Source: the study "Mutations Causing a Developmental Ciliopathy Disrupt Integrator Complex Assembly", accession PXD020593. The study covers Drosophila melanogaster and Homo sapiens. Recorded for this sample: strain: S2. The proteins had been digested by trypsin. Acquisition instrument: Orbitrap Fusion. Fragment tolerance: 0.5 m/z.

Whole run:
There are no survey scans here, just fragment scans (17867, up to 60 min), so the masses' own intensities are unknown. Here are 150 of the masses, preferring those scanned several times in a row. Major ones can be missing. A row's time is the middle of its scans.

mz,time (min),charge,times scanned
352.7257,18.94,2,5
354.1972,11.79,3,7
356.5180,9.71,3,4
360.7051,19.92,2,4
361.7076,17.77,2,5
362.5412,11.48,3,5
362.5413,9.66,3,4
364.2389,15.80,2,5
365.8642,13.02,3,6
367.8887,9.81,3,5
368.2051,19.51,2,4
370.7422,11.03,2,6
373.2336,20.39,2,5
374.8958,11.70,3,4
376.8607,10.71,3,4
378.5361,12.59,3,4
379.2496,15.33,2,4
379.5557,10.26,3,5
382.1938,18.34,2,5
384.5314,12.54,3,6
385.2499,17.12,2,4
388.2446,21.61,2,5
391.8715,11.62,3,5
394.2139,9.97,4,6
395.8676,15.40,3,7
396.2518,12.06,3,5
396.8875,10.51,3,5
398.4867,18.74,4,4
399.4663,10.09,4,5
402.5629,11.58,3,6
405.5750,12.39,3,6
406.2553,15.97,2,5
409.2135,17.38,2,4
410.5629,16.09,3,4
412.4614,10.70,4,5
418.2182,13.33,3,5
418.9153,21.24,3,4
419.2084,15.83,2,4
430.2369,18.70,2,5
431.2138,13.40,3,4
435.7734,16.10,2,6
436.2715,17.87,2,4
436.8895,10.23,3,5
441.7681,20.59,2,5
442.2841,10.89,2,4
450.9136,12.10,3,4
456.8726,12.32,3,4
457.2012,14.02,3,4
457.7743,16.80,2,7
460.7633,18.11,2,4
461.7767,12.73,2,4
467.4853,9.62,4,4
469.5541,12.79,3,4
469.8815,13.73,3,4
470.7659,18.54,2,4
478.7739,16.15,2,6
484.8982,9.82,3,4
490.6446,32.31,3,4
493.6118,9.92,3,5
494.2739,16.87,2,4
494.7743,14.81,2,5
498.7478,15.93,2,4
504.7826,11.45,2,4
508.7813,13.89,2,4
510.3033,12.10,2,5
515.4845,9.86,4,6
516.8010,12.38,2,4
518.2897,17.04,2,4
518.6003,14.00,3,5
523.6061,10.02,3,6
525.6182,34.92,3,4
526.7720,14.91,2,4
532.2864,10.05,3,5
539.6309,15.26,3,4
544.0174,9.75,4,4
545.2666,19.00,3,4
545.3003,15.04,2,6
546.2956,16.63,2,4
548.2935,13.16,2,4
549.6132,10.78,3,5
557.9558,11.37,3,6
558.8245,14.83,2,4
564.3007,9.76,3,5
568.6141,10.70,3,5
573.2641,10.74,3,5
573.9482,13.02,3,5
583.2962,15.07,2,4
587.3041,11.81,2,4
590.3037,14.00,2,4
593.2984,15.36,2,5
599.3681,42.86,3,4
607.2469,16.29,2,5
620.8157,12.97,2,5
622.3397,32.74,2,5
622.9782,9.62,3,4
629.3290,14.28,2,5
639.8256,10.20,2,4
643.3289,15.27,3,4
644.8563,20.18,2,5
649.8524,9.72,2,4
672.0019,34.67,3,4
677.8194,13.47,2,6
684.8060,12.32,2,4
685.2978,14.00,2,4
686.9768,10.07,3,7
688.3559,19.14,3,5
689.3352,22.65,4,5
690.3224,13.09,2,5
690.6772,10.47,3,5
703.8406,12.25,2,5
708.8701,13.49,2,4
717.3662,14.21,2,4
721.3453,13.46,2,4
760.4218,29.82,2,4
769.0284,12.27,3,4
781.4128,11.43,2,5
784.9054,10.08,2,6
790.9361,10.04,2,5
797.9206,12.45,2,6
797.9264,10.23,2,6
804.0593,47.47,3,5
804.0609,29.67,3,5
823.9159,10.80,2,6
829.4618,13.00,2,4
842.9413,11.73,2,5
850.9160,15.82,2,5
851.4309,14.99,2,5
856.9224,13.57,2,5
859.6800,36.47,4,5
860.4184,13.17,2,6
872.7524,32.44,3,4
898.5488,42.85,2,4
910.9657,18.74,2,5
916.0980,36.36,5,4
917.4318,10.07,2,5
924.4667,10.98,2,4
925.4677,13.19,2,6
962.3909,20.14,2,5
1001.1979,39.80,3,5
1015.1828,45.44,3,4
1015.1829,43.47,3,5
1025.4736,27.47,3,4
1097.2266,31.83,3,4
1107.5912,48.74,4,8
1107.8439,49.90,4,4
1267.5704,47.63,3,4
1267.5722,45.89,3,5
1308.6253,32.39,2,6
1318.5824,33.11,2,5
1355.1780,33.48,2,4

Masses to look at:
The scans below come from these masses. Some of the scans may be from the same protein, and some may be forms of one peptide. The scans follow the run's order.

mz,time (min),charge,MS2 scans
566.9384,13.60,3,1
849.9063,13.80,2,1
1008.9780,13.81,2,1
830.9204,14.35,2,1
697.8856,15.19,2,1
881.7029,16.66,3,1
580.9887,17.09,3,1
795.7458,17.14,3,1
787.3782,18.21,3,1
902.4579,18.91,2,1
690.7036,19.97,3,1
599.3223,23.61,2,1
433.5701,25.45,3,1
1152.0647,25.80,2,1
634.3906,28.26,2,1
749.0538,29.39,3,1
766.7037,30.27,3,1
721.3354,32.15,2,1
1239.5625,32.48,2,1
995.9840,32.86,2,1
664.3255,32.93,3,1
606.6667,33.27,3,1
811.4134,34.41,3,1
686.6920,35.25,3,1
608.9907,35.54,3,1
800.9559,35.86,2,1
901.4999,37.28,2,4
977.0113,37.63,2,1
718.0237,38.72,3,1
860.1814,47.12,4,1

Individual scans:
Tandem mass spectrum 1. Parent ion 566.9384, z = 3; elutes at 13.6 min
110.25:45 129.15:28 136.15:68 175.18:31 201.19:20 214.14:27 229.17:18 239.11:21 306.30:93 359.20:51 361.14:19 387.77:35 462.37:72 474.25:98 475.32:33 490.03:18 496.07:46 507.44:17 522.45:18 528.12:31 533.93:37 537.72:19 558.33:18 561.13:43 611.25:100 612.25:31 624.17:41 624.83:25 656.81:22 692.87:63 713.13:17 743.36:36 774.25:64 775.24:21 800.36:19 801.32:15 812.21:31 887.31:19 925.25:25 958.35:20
Fragment matches: imm. H (110.25); imm. Y (136.15); y1 (175.18); b2 (214.14); y2-NH3 (229.17); y5^2 (306.30); y3 (359.20); y6^2 (387.77); y11^3 (462.37); y4 (474.25); y4+i (475.32); y12^3 (496.07); y13^3 (533.93); p-H2O^3 (561.13); y5 (611.25); y10^2 (624.17); y11^2 (692.87); y12^2 (743.36); y6 (774.25); y6+i (775.24); y13^2 (800.36); b7 (812.21); y7 (887.31); b8 (925.25); y8 (958.35)
Likeliest peptide: VNTHC[+57.0215]EALYHDIAR (prob. 99%)

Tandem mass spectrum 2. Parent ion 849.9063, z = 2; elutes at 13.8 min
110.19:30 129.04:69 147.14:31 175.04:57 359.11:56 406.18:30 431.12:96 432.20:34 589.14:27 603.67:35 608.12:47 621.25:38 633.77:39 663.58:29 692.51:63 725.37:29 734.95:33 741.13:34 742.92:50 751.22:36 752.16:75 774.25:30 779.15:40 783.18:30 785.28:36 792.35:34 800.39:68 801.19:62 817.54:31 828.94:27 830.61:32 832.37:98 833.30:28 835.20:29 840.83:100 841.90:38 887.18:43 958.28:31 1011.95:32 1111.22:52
Same neutral mass as scan 1, at another charge and at about the same time. The peaks in common include scan 1's y1, y3, y6, y7, y8 and y13^2.
Fragment matches: imm. H (110.19); y1 (175.04); y3 (359.11); b6 (741.13); y6 (774.25); y13^2 (800.39); p-H2O^2 (840.83); y7 (887.18); y8 (958.28)
Likeliest peptide: VNTHC[+57.0215]EALYHDIAR (prob. 99%)

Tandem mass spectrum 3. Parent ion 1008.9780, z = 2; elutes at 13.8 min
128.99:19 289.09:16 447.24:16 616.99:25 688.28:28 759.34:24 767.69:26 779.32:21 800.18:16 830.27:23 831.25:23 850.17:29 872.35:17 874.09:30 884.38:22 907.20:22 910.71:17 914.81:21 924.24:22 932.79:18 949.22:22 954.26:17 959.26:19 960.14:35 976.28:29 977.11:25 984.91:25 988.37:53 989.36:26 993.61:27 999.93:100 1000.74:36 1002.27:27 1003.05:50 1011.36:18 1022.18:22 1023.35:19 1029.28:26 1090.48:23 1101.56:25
Fragment matches: y4 (447.24); y7 (688.28); y8 (759.34); b7 (779.32); y16^2 (800.18); y9 (830.27); y10-NH3 (884.38); y18^2 (914.81); y11 (988.37); y11+i (989.36); p-H2O^2 (999.93); b9-H2O (1011.36); b9 (1029.28); y12 (1101.56)
Likeliest peptide: STTQC[+57.0215]SNHLSAAAAAVNASR (prob. 99%)

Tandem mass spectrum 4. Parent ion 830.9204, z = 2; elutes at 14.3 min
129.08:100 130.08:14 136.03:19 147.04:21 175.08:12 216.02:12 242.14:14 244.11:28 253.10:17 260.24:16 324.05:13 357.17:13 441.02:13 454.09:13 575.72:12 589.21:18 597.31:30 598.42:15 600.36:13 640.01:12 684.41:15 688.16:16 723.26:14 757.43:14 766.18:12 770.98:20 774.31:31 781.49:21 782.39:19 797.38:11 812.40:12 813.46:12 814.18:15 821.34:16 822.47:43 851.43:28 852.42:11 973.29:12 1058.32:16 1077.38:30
Fragment matches: y1-H2O (129.08); y1 (147.04); b2 (242.14); y2 (260.24); b3 (357.17); b4-NH3 (454.09); y5 (589.21); y13^2 (774.31); b8 (973.29); y9 (1077.38)
Likeliest peptide: IKDNLC[+57.0215]NDVNSQIK (prob. 99%)

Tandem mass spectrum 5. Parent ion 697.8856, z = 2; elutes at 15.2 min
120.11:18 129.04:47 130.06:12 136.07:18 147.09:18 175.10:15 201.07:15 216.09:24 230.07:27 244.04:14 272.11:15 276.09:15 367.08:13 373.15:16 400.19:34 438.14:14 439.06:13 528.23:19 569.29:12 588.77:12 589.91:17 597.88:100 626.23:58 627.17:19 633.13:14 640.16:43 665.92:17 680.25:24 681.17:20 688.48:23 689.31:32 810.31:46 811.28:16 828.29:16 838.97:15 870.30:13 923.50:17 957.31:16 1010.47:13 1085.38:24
Fragment matches: y1 (175.10); b2 (201.07); y2 (272.11); b4-H2O (367.08); y3 (400.19); y11^2 (597.88); y5 (626.23); y5+i (627.17); b7-H2O or y6-NH3 (680.25); y7 (810.31); y7+i (811.28); y8 (923.50); y9 (1010.47)
Likeliest peptide: EAPSSLLAPEKPR (prob. 99%)

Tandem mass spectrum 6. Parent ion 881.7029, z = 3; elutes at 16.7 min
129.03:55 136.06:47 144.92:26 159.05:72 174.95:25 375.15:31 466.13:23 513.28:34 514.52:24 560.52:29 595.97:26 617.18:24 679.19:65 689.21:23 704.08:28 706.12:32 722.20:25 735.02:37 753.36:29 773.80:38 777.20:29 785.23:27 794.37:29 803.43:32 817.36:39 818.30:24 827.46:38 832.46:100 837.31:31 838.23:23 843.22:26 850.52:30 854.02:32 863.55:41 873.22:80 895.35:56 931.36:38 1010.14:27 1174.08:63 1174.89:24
Fragment matches: imm. Y (136.06); imm. W (159.05); y1 (174.95); y3 (375.15); y6 (679.19); b8 (722.20); y7-NH3 (777.20); y13-H2O^2 (785.23); y7 or y13^2 (794.37); b15^2 (817.36); y8 (895.35); y9 (1010.14)
Likeliest peptide: NGAGLHTASSC[+57.0215]YWNNDTDGSC[+57.0215]TVR (prob. 90%)

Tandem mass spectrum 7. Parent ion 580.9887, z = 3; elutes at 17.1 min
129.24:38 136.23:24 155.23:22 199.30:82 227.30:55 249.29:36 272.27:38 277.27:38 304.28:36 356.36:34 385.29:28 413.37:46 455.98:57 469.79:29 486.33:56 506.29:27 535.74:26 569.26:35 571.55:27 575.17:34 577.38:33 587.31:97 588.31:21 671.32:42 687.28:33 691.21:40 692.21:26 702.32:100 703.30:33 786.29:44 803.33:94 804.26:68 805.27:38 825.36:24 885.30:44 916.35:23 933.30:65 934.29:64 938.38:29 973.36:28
Fragment matches: y2 (272.27); y3 (385.29); b8^2 (413.37); b9^2 (469.79); y4 (486.33); y10^2 (535.74); p-H2O^3 (575.17); y5 (587.31); y5+i (588.31); b6 (671.32); y6 (702.32); y6+i (703.30); y7 (803.33); b8 (825.36); y8 (916.35); b9 (938.38); y9 (973.36)
Likeliest peptide: KGEKDIPGLTDTTIPR (prob. 99%)

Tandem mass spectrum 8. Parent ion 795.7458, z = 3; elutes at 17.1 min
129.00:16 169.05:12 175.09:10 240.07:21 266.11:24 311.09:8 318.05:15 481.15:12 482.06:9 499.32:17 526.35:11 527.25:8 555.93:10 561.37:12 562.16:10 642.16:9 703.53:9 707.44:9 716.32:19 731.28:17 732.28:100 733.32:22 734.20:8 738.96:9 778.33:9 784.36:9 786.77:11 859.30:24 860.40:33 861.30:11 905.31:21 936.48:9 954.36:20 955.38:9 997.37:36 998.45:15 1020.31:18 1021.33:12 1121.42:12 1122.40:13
Fragment matches: y1-H2O (129.00); b10^2 (526.35); y11^2 (561.37); y15-H2O^2 (707.44); y15^2 (716.32); b15-H2O^2 or b15-NH3^2 (732.28); b7 (784.36); y9 (905.31); b9-H2O (936.48); b9 (954.36); b9+i (955.38); b21-H2O^2 (997.37); y10 (1020.31); y10+i (1021.33); y11 (1121.42); b11 (1122.40)
Likeliest peptide: QAIKDEVVAPAAATN[+0.9840]GGTNTTINK (prob. 85%)

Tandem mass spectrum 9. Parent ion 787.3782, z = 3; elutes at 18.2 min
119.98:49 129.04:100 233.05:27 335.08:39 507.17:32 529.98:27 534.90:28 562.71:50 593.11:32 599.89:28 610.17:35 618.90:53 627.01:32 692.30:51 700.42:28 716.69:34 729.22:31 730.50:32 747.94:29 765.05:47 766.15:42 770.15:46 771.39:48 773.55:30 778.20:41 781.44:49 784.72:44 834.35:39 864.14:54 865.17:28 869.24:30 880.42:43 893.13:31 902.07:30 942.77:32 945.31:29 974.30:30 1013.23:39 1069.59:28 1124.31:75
Fragment matches: y2 (335.08); y4 (507.17); y9^2 (562.71); b6 (593.11); b12^2 (618.90); y10^2 (627.01); b7 (692.30); y6 (765.05); p-H2O^3 (781.44); y13^2 (784.72); y7 (864.14); y7+i (865.17); b9 (880.42); b19^2 (1013.23); y9 (1124.31)
Likeliest peptide: IGDLGHVTSVKEPYVEEGDC[+57.0215]R (prob. 99%)

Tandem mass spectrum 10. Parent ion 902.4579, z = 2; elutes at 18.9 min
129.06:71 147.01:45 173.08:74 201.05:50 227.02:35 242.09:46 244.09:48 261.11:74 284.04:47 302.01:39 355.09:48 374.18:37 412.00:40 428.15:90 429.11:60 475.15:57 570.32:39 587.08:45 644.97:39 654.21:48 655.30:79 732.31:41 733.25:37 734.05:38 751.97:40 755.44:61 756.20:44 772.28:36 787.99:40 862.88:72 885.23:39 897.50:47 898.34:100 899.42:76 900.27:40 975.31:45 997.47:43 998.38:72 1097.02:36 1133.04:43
Fragment matches: y1-H2O (129.06); y1 (147.01); a2 (173.08); b2 (201.05); y2 (261.11); b3-H2O (284.04); b3 (302.01); b4-H2O (355.09); y3 (374.18); y4 (475.15); y6 (732.31); y14^2 (751.97)
Likeliest peptide: SLTAGSGQQEIEQTINK (prob. 90%)

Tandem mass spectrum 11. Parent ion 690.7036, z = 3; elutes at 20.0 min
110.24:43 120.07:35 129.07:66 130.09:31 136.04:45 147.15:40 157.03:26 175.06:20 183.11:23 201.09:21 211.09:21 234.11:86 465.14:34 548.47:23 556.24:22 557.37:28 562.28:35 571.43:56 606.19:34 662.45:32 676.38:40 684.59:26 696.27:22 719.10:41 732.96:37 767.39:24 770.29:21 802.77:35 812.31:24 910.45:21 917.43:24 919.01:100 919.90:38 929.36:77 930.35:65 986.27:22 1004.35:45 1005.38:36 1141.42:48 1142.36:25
Fragment matches: imm. F (120.07); a1 (129.07); y1 (147.15); y3^2 (175.06); y2 (234.11); y9^2 (465.14); b10-H2O^2 (562.28); b10^2 (571.43); y6 (606.19); b12^2 (676.38); p-H2O^3 (684.59); y7 (719.10); b13^2 (732.96); b14-H2O^2 (767.39); b7 (770.29); b15-H2O^2 (802.77); b15^2 (812.31); b17-NH3^2 or b17-H2O^2 (910.45); b8 (917.43); b17^2 (919.01); y9 (929.36); b9-H2O (986.27); b9 (1004.35); b9+i (1005.38); b10 (1141.42); b10+i (1142.36)
Likeliest peptide: RPTSQSIFSHPILSAVDSK (prob. 99%)

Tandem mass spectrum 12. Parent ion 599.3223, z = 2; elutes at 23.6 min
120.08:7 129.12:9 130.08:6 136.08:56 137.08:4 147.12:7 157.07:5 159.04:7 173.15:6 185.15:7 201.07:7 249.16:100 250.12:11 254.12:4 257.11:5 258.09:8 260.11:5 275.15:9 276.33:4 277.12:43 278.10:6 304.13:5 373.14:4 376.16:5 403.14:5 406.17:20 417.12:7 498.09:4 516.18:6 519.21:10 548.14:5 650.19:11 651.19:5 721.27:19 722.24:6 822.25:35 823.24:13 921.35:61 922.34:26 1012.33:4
Fragment matches: y1-H2O (129.12); y1 (147.12); a2 (249.16); y2-H2O (257.11); y2-NH3 (258.09); y2 (275.15); b2 (277.12); b3 (376.16); y3 (406.17); y4 (519.21); b5 (548.14); y5 (650.19); y5+i (651.19); y6 (721.27); y6+i (722.24); y7 (822.25); y7+i (823.24); y8 (921.35); y8+i (922.34)
Likeliest peptide: YIVTAMIMQK (prob. 99%)

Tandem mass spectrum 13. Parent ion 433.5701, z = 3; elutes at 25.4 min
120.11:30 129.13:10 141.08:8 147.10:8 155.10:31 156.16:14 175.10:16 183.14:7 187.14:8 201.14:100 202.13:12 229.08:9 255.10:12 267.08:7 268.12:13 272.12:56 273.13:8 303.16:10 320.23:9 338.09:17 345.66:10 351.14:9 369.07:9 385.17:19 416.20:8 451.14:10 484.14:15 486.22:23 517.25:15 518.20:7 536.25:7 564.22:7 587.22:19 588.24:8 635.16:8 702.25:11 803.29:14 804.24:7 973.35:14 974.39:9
Compared with scan 7, this peptide measures about 442.26 Da lighter. Recurring here: scan 7's y2, y3, y4, y5, y6, y7 and y9. Moved by the same mass: that scan's b6 to 229.08 (b2 here).
Fragment matches: y1 (175.10); a2 (201.14); b2 (229.08); y2-NH3 (255.10); y2 (272.12); y3 (385.17); y4 (486.22); y10^2 (536.25); y5 (587.22); y5+i (588.24); y6 (702.25); y7 (803.29); y7+i (804.24); y9 (973.35); y9+i (974.39)
Likeliest peptide: DIPGLTDTTIPR (prob. 99%)

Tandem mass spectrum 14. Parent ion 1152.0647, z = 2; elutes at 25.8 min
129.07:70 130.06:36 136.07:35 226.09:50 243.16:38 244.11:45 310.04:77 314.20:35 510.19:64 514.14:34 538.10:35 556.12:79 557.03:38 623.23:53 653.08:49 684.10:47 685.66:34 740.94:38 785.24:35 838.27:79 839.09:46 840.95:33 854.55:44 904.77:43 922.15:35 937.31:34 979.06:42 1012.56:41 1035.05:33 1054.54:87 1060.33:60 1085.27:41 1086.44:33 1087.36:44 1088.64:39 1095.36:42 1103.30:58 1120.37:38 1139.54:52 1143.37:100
Fragment matches: y1-H2O (129.07); imm. Y (136.07); y2 (310.04); y4 (510.19); b5-H2O (538.10); b5 (556.12); b5+i (557.03); y5 (623.23); b6 (684.10); y7 (838.27); y7+i (839.09); y8 (937.31); y18^2 (1095.36); p-H2O^2 (1143.37)
Likeliest peptide: LANKEQEFQDYVSQIAEYK (prob. 99%)

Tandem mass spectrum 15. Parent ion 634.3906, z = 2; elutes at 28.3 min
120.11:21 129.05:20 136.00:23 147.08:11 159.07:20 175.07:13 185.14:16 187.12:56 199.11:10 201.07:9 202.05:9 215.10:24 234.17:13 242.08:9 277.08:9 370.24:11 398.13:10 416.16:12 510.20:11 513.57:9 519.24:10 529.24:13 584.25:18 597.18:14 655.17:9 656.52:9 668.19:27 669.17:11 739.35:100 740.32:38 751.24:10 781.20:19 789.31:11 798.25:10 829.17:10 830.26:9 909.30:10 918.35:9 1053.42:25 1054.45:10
Fragment matches: y1 (175.07); a2 (187.12); b2 (215.10); y6^2 (370.24); b4-H2O or y3-H2O (398.13); b4 or y3 (416.16); y4 or b5 (529.24); y6 or b7 (739.35); y9 (1053.42); y9+i (1054.45)
Likeliest peptide: TLSNIPLLQIR (prob. 99%)

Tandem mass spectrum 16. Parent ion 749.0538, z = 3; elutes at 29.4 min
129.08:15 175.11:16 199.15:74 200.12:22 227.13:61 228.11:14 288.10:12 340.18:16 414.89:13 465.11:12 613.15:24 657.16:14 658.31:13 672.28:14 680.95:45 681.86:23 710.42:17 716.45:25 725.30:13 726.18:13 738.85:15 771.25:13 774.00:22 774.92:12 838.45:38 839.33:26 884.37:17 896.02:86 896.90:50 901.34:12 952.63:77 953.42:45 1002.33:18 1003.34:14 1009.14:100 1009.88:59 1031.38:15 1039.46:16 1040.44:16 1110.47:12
Fragment matches: no ion series assigned
Likeliest peptide: no peptide assigned

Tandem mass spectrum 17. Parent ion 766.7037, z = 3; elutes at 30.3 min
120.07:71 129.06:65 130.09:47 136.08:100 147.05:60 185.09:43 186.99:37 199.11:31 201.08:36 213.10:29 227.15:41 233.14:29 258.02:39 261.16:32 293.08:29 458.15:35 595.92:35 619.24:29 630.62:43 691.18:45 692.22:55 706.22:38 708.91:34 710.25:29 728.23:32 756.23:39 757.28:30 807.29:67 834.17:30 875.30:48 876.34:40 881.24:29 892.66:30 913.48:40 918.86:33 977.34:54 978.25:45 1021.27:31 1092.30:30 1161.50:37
Fragment matches: y1-H2O (129.06); imm. Y (136.08); y1 (147.05); a2 (201.08); a3 (258.02); y6 (619.24); y7 (706.22); y8 (807.29); y10 (1021.27); y11 (1092.30)
Likeliest peptide: LDGSSEIIYEVADVTSDQSAAK (prob. 90%)

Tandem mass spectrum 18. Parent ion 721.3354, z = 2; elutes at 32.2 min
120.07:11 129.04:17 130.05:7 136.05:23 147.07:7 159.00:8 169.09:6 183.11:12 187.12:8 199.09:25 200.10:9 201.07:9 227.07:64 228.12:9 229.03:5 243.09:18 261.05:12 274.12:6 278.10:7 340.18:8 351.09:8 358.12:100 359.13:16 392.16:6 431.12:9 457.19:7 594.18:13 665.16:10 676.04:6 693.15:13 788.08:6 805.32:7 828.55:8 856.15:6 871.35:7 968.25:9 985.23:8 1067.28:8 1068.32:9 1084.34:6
Fragment matches: imm. F (120.07); y2-H2O (243.09); y2 or b2-NH3 (261.05); b2 (278.10); y3-H2O (340.18); y3 (358.12); y3+i (359.13); b3 (392.16); y4 (457.19); a6 (665.16); b6-NH3 (676.04); b6 (693.15); b7-NH3 (805.32); b8-NH3 (968.25); b8 (985.23); b9-NH3 (1067.28); b9 (1084.34)
Likeliest peptide: YNNPGFEYVPEL (prob. 99%)

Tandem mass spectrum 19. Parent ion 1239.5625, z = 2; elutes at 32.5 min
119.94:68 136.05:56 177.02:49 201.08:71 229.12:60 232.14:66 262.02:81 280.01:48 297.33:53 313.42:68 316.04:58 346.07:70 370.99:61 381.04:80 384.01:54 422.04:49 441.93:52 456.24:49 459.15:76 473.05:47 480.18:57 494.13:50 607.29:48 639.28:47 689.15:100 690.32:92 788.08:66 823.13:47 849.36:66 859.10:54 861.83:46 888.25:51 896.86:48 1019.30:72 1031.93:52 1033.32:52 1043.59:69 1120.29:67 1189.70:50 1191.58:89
Fragment matches: imm. F (119.94); a2 (177.02); y2 (232.14); b3 (262.02); y3 (346.07); y4 (459.15); y6 (689.15); y7 (788.08); y8 (859.10); y9 (1019.30); y10 (1120.29); y11 (1191.58)
Likeliest peptide: GFGFVC[+57.0215]FNAASEATC[+57.0215]AVTELNGR (prob. 90%)

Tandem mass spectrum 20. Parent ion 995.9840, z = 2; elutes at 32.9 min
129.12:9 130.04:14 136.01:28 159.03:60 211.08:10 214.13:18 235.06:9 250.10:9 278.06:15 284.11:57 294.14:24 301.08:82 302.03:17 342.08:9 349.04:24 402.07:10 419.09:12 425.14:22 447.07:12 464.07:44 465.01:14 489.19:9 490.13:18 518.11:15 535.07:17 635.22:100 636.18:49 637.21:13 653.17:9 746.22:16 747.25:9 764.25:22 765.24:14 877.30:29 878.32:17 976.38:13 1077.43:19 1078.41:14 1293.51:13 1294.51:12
Fragment matches: y1-NH3 (130.04); imm. Y (136.01); b2-NH3 (284.11); y2 (294.14); b2 (301.08); y3 (425.14); b3-NH3 (447.07); b3 (464.07); b3+i (465.01); y8^2 (489.19); b4-NH3 (518.11); b4 (535.07); y5 (635.22); y5+i (636.18); y6-H2O (746.22); y6 (764.25); y6+i (765.24); y7 (877.30); y7+i (878.32); y8 (976.38); y9 (1077.43); y9+i (1078.41); y11 (1293.51); y11+i (1294.51)
Likeliest peptide: WNYAYSETVIEPLMFK (prob. 99%)

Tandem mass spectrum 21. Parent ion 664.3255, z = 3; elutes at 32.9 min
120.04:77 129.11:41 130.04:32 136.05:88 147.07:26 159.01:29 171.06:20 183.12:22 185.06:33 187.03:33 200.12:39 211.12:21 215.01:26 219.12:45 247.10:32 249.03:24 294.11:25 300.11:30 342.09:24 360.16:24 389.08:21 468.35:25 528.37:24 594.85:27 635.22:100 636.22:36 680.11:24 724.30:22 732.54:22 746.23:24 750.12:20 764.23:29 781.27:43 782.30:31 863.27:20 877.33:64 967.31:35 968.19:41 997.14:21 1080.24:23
The same neutral mass as scan 20, in a different charge state and at about the same time. Shared peaks include scan 20's y2, y5, y6 and y7.
Fragment matches: imm. F (120.04); imm. Y (136.05); y1 (147.07); imm. W (159.01); y2 (294.11); y10-H2O^2 (594.85); y5 (635.22); y5+i (636.22); b5-H2O (680.11); y6-H2O (746.23); y6 (764.23); y7 (877.33)
Likeliest peptide: WNYAYSETVIEPLMFK (prob. 90%)

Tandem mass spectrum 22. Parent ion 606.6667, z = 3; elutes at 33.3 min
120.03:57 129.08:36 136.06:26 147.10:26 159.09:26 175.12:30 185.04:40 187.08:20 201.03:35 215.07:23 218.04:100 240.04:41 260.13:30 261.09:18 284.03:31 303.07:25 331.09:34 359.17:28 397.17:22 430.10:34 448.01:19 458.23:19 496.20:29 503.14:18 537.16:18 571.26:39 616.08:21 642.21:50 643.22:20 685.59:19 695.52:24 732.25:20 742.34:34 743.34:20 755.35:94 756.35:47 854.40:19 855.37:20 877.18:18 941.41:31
Fragment matches: y1-H2O (129.08); y1 (147.10); b2 (218.04); y2 (260.13); a3 (303.07); b3 (331.09); y3 (359.17); b4 (430.10); y4 (458.23); y5 (571.26); b6 (616.08); y6 (642.21); y6+i (643.22); y7 (755.35); y7+i (756.35); y8 (854.40); b8 (877.18); y9 (941.41)
Likeliest peptide: GC[+57.0215]IVDANM[+15.9949]SVLALVVLK (prob. 99%)

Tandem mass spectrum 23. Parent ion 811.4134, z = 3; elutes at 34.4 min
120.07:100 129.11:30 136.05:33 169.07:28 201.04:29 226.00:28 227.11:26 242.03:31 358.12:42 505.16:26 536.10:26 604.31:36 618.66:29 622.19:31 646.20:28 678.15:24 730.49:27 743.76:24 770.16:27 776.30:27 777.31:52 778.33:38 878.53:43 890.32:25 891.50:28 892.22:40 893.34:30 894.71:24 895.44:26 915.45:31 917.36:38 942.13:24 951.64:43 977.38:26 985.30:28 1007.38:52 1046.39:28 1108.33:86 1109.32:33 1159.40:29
Fragment matches: imm. F (120.07); b2 (242.03); y10^2 (604.31); y5 (646.20); b6 (678.15); y6 or b7 (777.31); b8 (890.32); y7 (892.22); b17-H2O^2 (942.13); b9 (977.38); y8 (1007.38); y9 (1108.33); y9+i (1109.32)
Likeliest peptide: LQGIEHVLSFTVTDDMNILMR (prob. 99%)

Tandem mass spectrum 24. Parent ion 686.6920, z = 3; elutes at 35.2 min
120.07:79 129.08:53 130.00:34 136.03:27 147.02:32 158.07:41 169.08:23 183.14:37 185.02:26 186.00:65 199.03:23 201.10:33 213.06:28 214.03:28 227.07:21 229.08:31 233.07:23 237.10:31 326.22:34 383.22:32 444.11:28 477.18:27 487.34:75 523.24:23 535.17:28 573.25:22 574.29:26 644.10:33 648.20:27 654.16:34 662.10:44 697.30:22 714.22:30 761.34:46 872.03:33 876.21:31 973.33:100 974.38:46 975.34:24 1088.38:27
Fragment matches: imm. F (120.07); y1-H2O (129.08); y1 (147.02); a2 or b3^2 (158.07); b2 (186.00); b4 (444.11); b9-H2O^2 (477.18); y8^2 (487.34); y4 (535.17); b6-H2O (644.10); y5 (648.20); b6 (662.10); b13-H2O^2 or b13-NH3^2 (697.30); y6 (761.34); b8 or y15^2 (872.03); y7 (876.21); y8 (973.33); y8+i (974.38)
Likeliest peptide: NAEEMSPIVNPDILQFIK (prob. 99%)

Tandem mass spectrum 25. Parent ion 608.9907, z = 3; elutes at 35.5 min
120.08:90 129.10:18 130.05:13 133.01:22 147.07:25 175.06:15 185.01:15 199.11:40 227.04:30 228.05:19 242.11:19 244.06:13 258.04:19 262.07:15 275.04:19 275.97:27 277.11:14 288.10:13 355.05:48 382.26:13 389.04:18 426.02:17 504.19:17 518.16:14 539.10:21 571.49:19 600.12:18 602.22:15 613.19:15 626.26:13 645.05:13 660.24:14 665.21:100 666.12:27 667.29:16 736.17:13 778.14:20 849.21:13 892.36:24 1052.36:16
Fragment matches: imm. F (120.08); y1 (147.07); a2 (199.11); b2 (227.04); y2-H2O (258.04); y2 (275.97); b3 (355.05); y3 (389.04); y4 (518.16); b5 (539.10); y9^2 (600.12); b6 (626.26); y5 (665.21); y5+i (666.12); y12^2 (736.17); y6 (778.14); y7 (892.36); y8 (1052.36)
Likeliest peptide: LLQLASFC[+57.0215]NIFELEK (prob. 99%)

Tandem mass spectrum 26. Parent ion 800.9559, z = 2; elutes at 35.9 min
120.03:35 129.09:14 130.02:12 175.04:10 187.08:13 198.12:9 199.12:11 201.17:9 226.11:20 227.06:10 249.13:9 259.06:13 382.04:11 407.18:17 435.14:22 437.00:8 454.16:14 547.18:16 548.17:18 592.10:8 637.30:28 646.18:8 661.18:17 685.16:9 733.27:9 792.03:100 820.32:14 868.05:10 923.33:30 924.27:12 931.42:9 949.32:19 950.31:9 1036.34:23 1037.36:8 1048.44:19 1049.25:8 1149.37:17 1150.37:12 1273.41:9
Fragment matches: imm. F (120.03); y1 (175.04); a2 (198.12); b2 (226.11); b4-NH3 (435.14); b5-H2O (547.18); b5-NH3 (548.17); y7 (661.18); p-H2O^2 (792.03); y9 (923.33); y9+i (924.27); y10 (1036.34); y10+i (1037.36); y11 (1149.37); y11+i (1150.37)
Likeliest peptide: QPLILIFDSLAGASR (prob. 90%)

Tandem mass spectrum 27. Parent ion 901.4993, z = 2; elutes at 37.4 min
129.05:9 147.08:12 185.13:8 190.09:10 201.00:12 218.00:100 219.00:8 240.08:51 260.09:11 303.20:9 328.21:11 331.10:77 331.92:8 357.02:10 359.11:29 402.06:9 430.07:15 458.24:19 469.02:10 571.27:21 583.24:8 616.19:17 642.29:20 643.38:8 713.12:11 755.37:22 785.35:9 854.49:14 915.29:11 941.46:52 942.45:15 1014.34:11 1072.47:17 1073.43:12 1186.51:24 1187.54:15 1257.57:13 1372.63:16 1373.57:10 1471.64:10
Relative to scan 22, the neutral mass is about 15.99 Da lighter. Shared peaks include that scan's y2, y3, y4, y5, y6, y7, y8 and y9.
Fragment matches: y1-H2O (129.05); y1 (147.08); b2 (218.00); y2 (260.09); b3 (331.10); y3 (359.11); a4 (402.06); b4 (430.07); y4 (458.24); y5 (571.27); b6 (616.19); y6 (642.29); y6+i (643.38); b7-NH3 (713.12); y7 (755.37); y8 (854.49); y9 (941.46); y9+i (942.45); y10 (1072.47); y10+i (1073.43); y11 (1186.51); y11+i (1187.54); y12 (1257.57); y13 (1372.63); y13+i (1373.57); y14 (1471.64)
Likeliest peptide: GC[+57.0215]IVDANMSVLALVVLK (prob. 99%)

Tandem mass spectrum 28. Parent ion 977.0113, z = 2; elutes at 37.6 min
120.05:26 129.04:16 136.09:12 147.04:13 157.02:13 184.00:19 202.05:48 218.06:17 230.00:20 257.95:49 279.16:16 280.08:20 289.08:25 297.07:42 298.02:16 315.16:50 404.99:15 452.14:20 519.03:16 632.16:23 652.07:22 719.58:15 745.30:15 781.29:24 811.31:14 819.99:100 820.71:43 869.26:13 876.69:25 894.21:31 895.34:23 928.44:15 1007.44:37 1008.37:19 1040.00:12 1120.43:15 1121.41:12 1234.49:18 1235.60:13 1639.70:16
Fragment matches: imm. F (120.05); y1-H2O (129.04); imm. Y (136.09); y1 (147.04); b2-H2O (184.00); b2 (202.05); y2 (218.06); y3 (289.08); b3-H2O (297.07); b3 (315.16); y4 (452.14); y6 (652.07); y7 (781.29); y14^2 (819.99); y15^2 (876.69); y8 (894.21); b8-H2O (928.44); y9 (1007.44); y9+i (1008.37); y10 (1120.43); y10+i (1121.41); y11 (1234.49); y11+i (1235.60)
Likeliest peptide: NSLPC[+57.0215]FNLLLESLYAAK (prob. 99%)

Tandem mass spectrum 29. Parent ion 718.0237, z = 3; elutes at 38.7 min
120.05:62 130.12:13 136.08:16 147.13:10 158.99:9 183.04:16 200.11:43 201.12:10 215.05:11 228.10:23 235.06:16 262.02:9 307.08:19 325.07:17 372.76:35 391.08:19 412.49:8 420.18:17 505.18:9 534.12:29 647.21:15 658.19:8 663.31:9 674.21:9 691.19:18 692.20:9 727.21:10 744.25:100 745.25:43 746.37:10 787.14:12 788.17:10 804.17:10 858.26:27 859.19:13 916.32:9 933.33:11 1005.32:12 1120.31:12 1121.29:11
Fragment matches: imm. F (120.05); imm. Y (136.08); y1 (147.13); imm. W (158.99); a2 (200.11); b2 (228.10); y2 (307.08); y6^2 (372.76); b3 (391.08); y3 (420.18); b4 (505.18); y4 (534.12); y5 (647.21); b5-NH3 (674.21); b5 (691.19); b5+i (692.20); y6-NH3 (727.21); y6 (744.25); y6+i (745.25); b6 (804.17); y7 (858.26); y7+i (859.19); b7-NH3 (916.32); b7 (933.33); y8 (1005.32); y9 (1120.31); y9+i (1121.29)
Likeliest peptide: NLYNWLEVDFNPLNLC[+57.0215]K (prob. 99%)

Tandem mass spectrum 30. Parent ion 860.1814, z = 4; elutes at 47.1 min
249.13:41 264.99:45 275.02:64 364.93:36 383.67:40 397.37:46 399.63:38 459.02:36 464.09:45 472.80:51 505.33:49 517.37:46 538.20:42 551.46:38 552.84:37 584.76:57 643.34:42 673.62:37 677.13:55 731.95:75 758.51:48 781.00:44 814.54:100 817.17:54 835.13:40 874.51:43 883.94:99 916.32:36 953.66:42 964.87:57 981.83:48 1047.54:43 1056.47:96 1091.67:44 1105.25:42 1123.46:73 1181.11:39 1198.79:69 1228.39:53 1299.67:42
Fragment matches: no ion series assigned
Likeliest peptide: unassigned

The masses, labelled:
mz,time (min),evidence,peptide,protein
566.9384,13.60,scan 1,VNTHC[+57.0215]EALYHDIAR,eIF3a
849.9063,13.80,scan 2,VNTHC[+57.0215]EALYHDIAR,eIF3a
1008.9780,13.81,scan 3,STTQC[+57.0215]SNHLSAAAAAVNASR,Wee1
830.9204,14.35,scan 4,IKDNLC[+57.0215]NDVNSQIK,Synd
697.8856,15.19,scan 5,EAPSSLLAPEKPR,Sf3a2
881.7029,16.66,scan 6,NGAGLHTASSC[+57.0215]YWNNDTDGSC[+57.0215]TVR,Dlc90F
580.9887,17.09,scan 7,KGEKDIPGLTDTTIPR,RpS6
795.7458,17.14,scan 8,QAIKDEVVAPAAATN[+0.9840]GGTNTTINK,fl(2)d
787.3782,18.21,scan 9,IGDLGHVTSVKEPYVEEGDC[+57.0215]R,Wee1
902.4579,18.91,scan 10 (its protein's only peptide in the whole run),SLTAGSGQQEIEQTINK,Sarm (rests on one peptide)
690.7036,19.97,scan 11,RPTSQSIFSHPILSAVDSK,Wee1
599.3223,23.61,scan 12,YIVTAMIMQK,Dlc90F
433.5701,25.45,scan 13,DIPGLTDTTIPR,RpS6
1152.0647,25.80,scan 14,LANKEQEFQDYVSQIAEYK,fl(2)d
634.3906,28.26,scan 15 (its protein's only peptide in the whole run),TLSNIPLLQIR,Ufc1 (rests on one peptide)
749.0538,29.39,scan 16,unassigned,-
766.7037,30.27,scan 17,LDGSSEIIYEVADVTSDQSAAK,a variant or close relative of Regulatory protein zeste (A0A0B4KFV4)
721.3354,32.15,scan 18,YNNPGFEYVPEL,Regulatory protein zeste (A0A0B4KFV4)
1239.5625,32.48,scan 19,GFGFVC[+57.0215]FNAASEATC[+57.0215]AVTELNGR,pAbp
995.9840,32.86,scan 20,WNYAYSETVIEPLMFK,eIF3a
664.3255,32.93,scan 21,WNYAYSETVIEPLMFK,eIF3a
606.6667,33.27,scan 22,GC[+57.0215]IVDANM[+15.9949]SVLALVVLK,RpS6
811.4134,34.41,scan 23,LQGIEHVLSFTVTDDMNILMR,Non3
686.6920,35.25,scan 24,NAEEMSPIVNPDILQFIK,Cdc16
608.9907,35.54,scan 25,LLQLASFC[+57.0215]NIFELEK,eIF3a
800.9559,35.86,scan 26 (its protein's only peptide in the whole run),QPLILIFDSLAGASR,velo (rests on one peptide)
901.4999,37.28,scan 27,GC[+57.0215]IVDANMSVLALVVLK,RpS6
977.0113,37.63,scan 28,NSLPC[+57.0215]FNLLLESLYAAK,Cdc16
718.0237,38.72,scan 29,NLYNWLEVDFNPLNLC[+57.0215]K,eIF3a
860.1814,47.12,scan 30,unassigned,-

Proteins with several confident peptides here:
- Scans 1, 2, 20, 21, 25 and 29: 4 peptides of Eukaryotic translation initiation factor 3 subunit A (eIF3a, Q9VN25). These scans cover residues 40-55, 170-183, 393-409 and 458-472 of its 1140 residues.
- Scans 3, 9 and 11: 3 peptides of Wee1-like protein kinase (Wee1, P54350). These scans cover residues 112-131, 410-430 and 505-523 of its 609 residues.
- Scans 6 and 12: 2 peptides of Dynein light chain Tctex-type (Dlc90F, Q94524). These scans cover residues 61-94 of its 111 residues.
- Scans 7, 13, 22 and 27: 3 peptides of Small ribosomal subunit protein eS6 (RpS6, P29327). These scans cover residues 99-131 of its 248 residues.
- Scans 8 and 14: 2 peptides of Pre-mRNA-splicing regulator female-lethal(2)D (fl(2)d, Q9Y091). These scans cover residues 143-161 and 311-334 of its 536 residues.
- Scans 17 and 18: 2 peptides of Regulatory protein zeste (Dmel\CG15107, A0A0B4KFV4) or of its close relatives.
- Scans 24 and 28: 2 peptides of Cell division cycle 16 (Cdc16, Q9VCN6). These scans cover residues 84-100 and 243-260 of its 718 residues.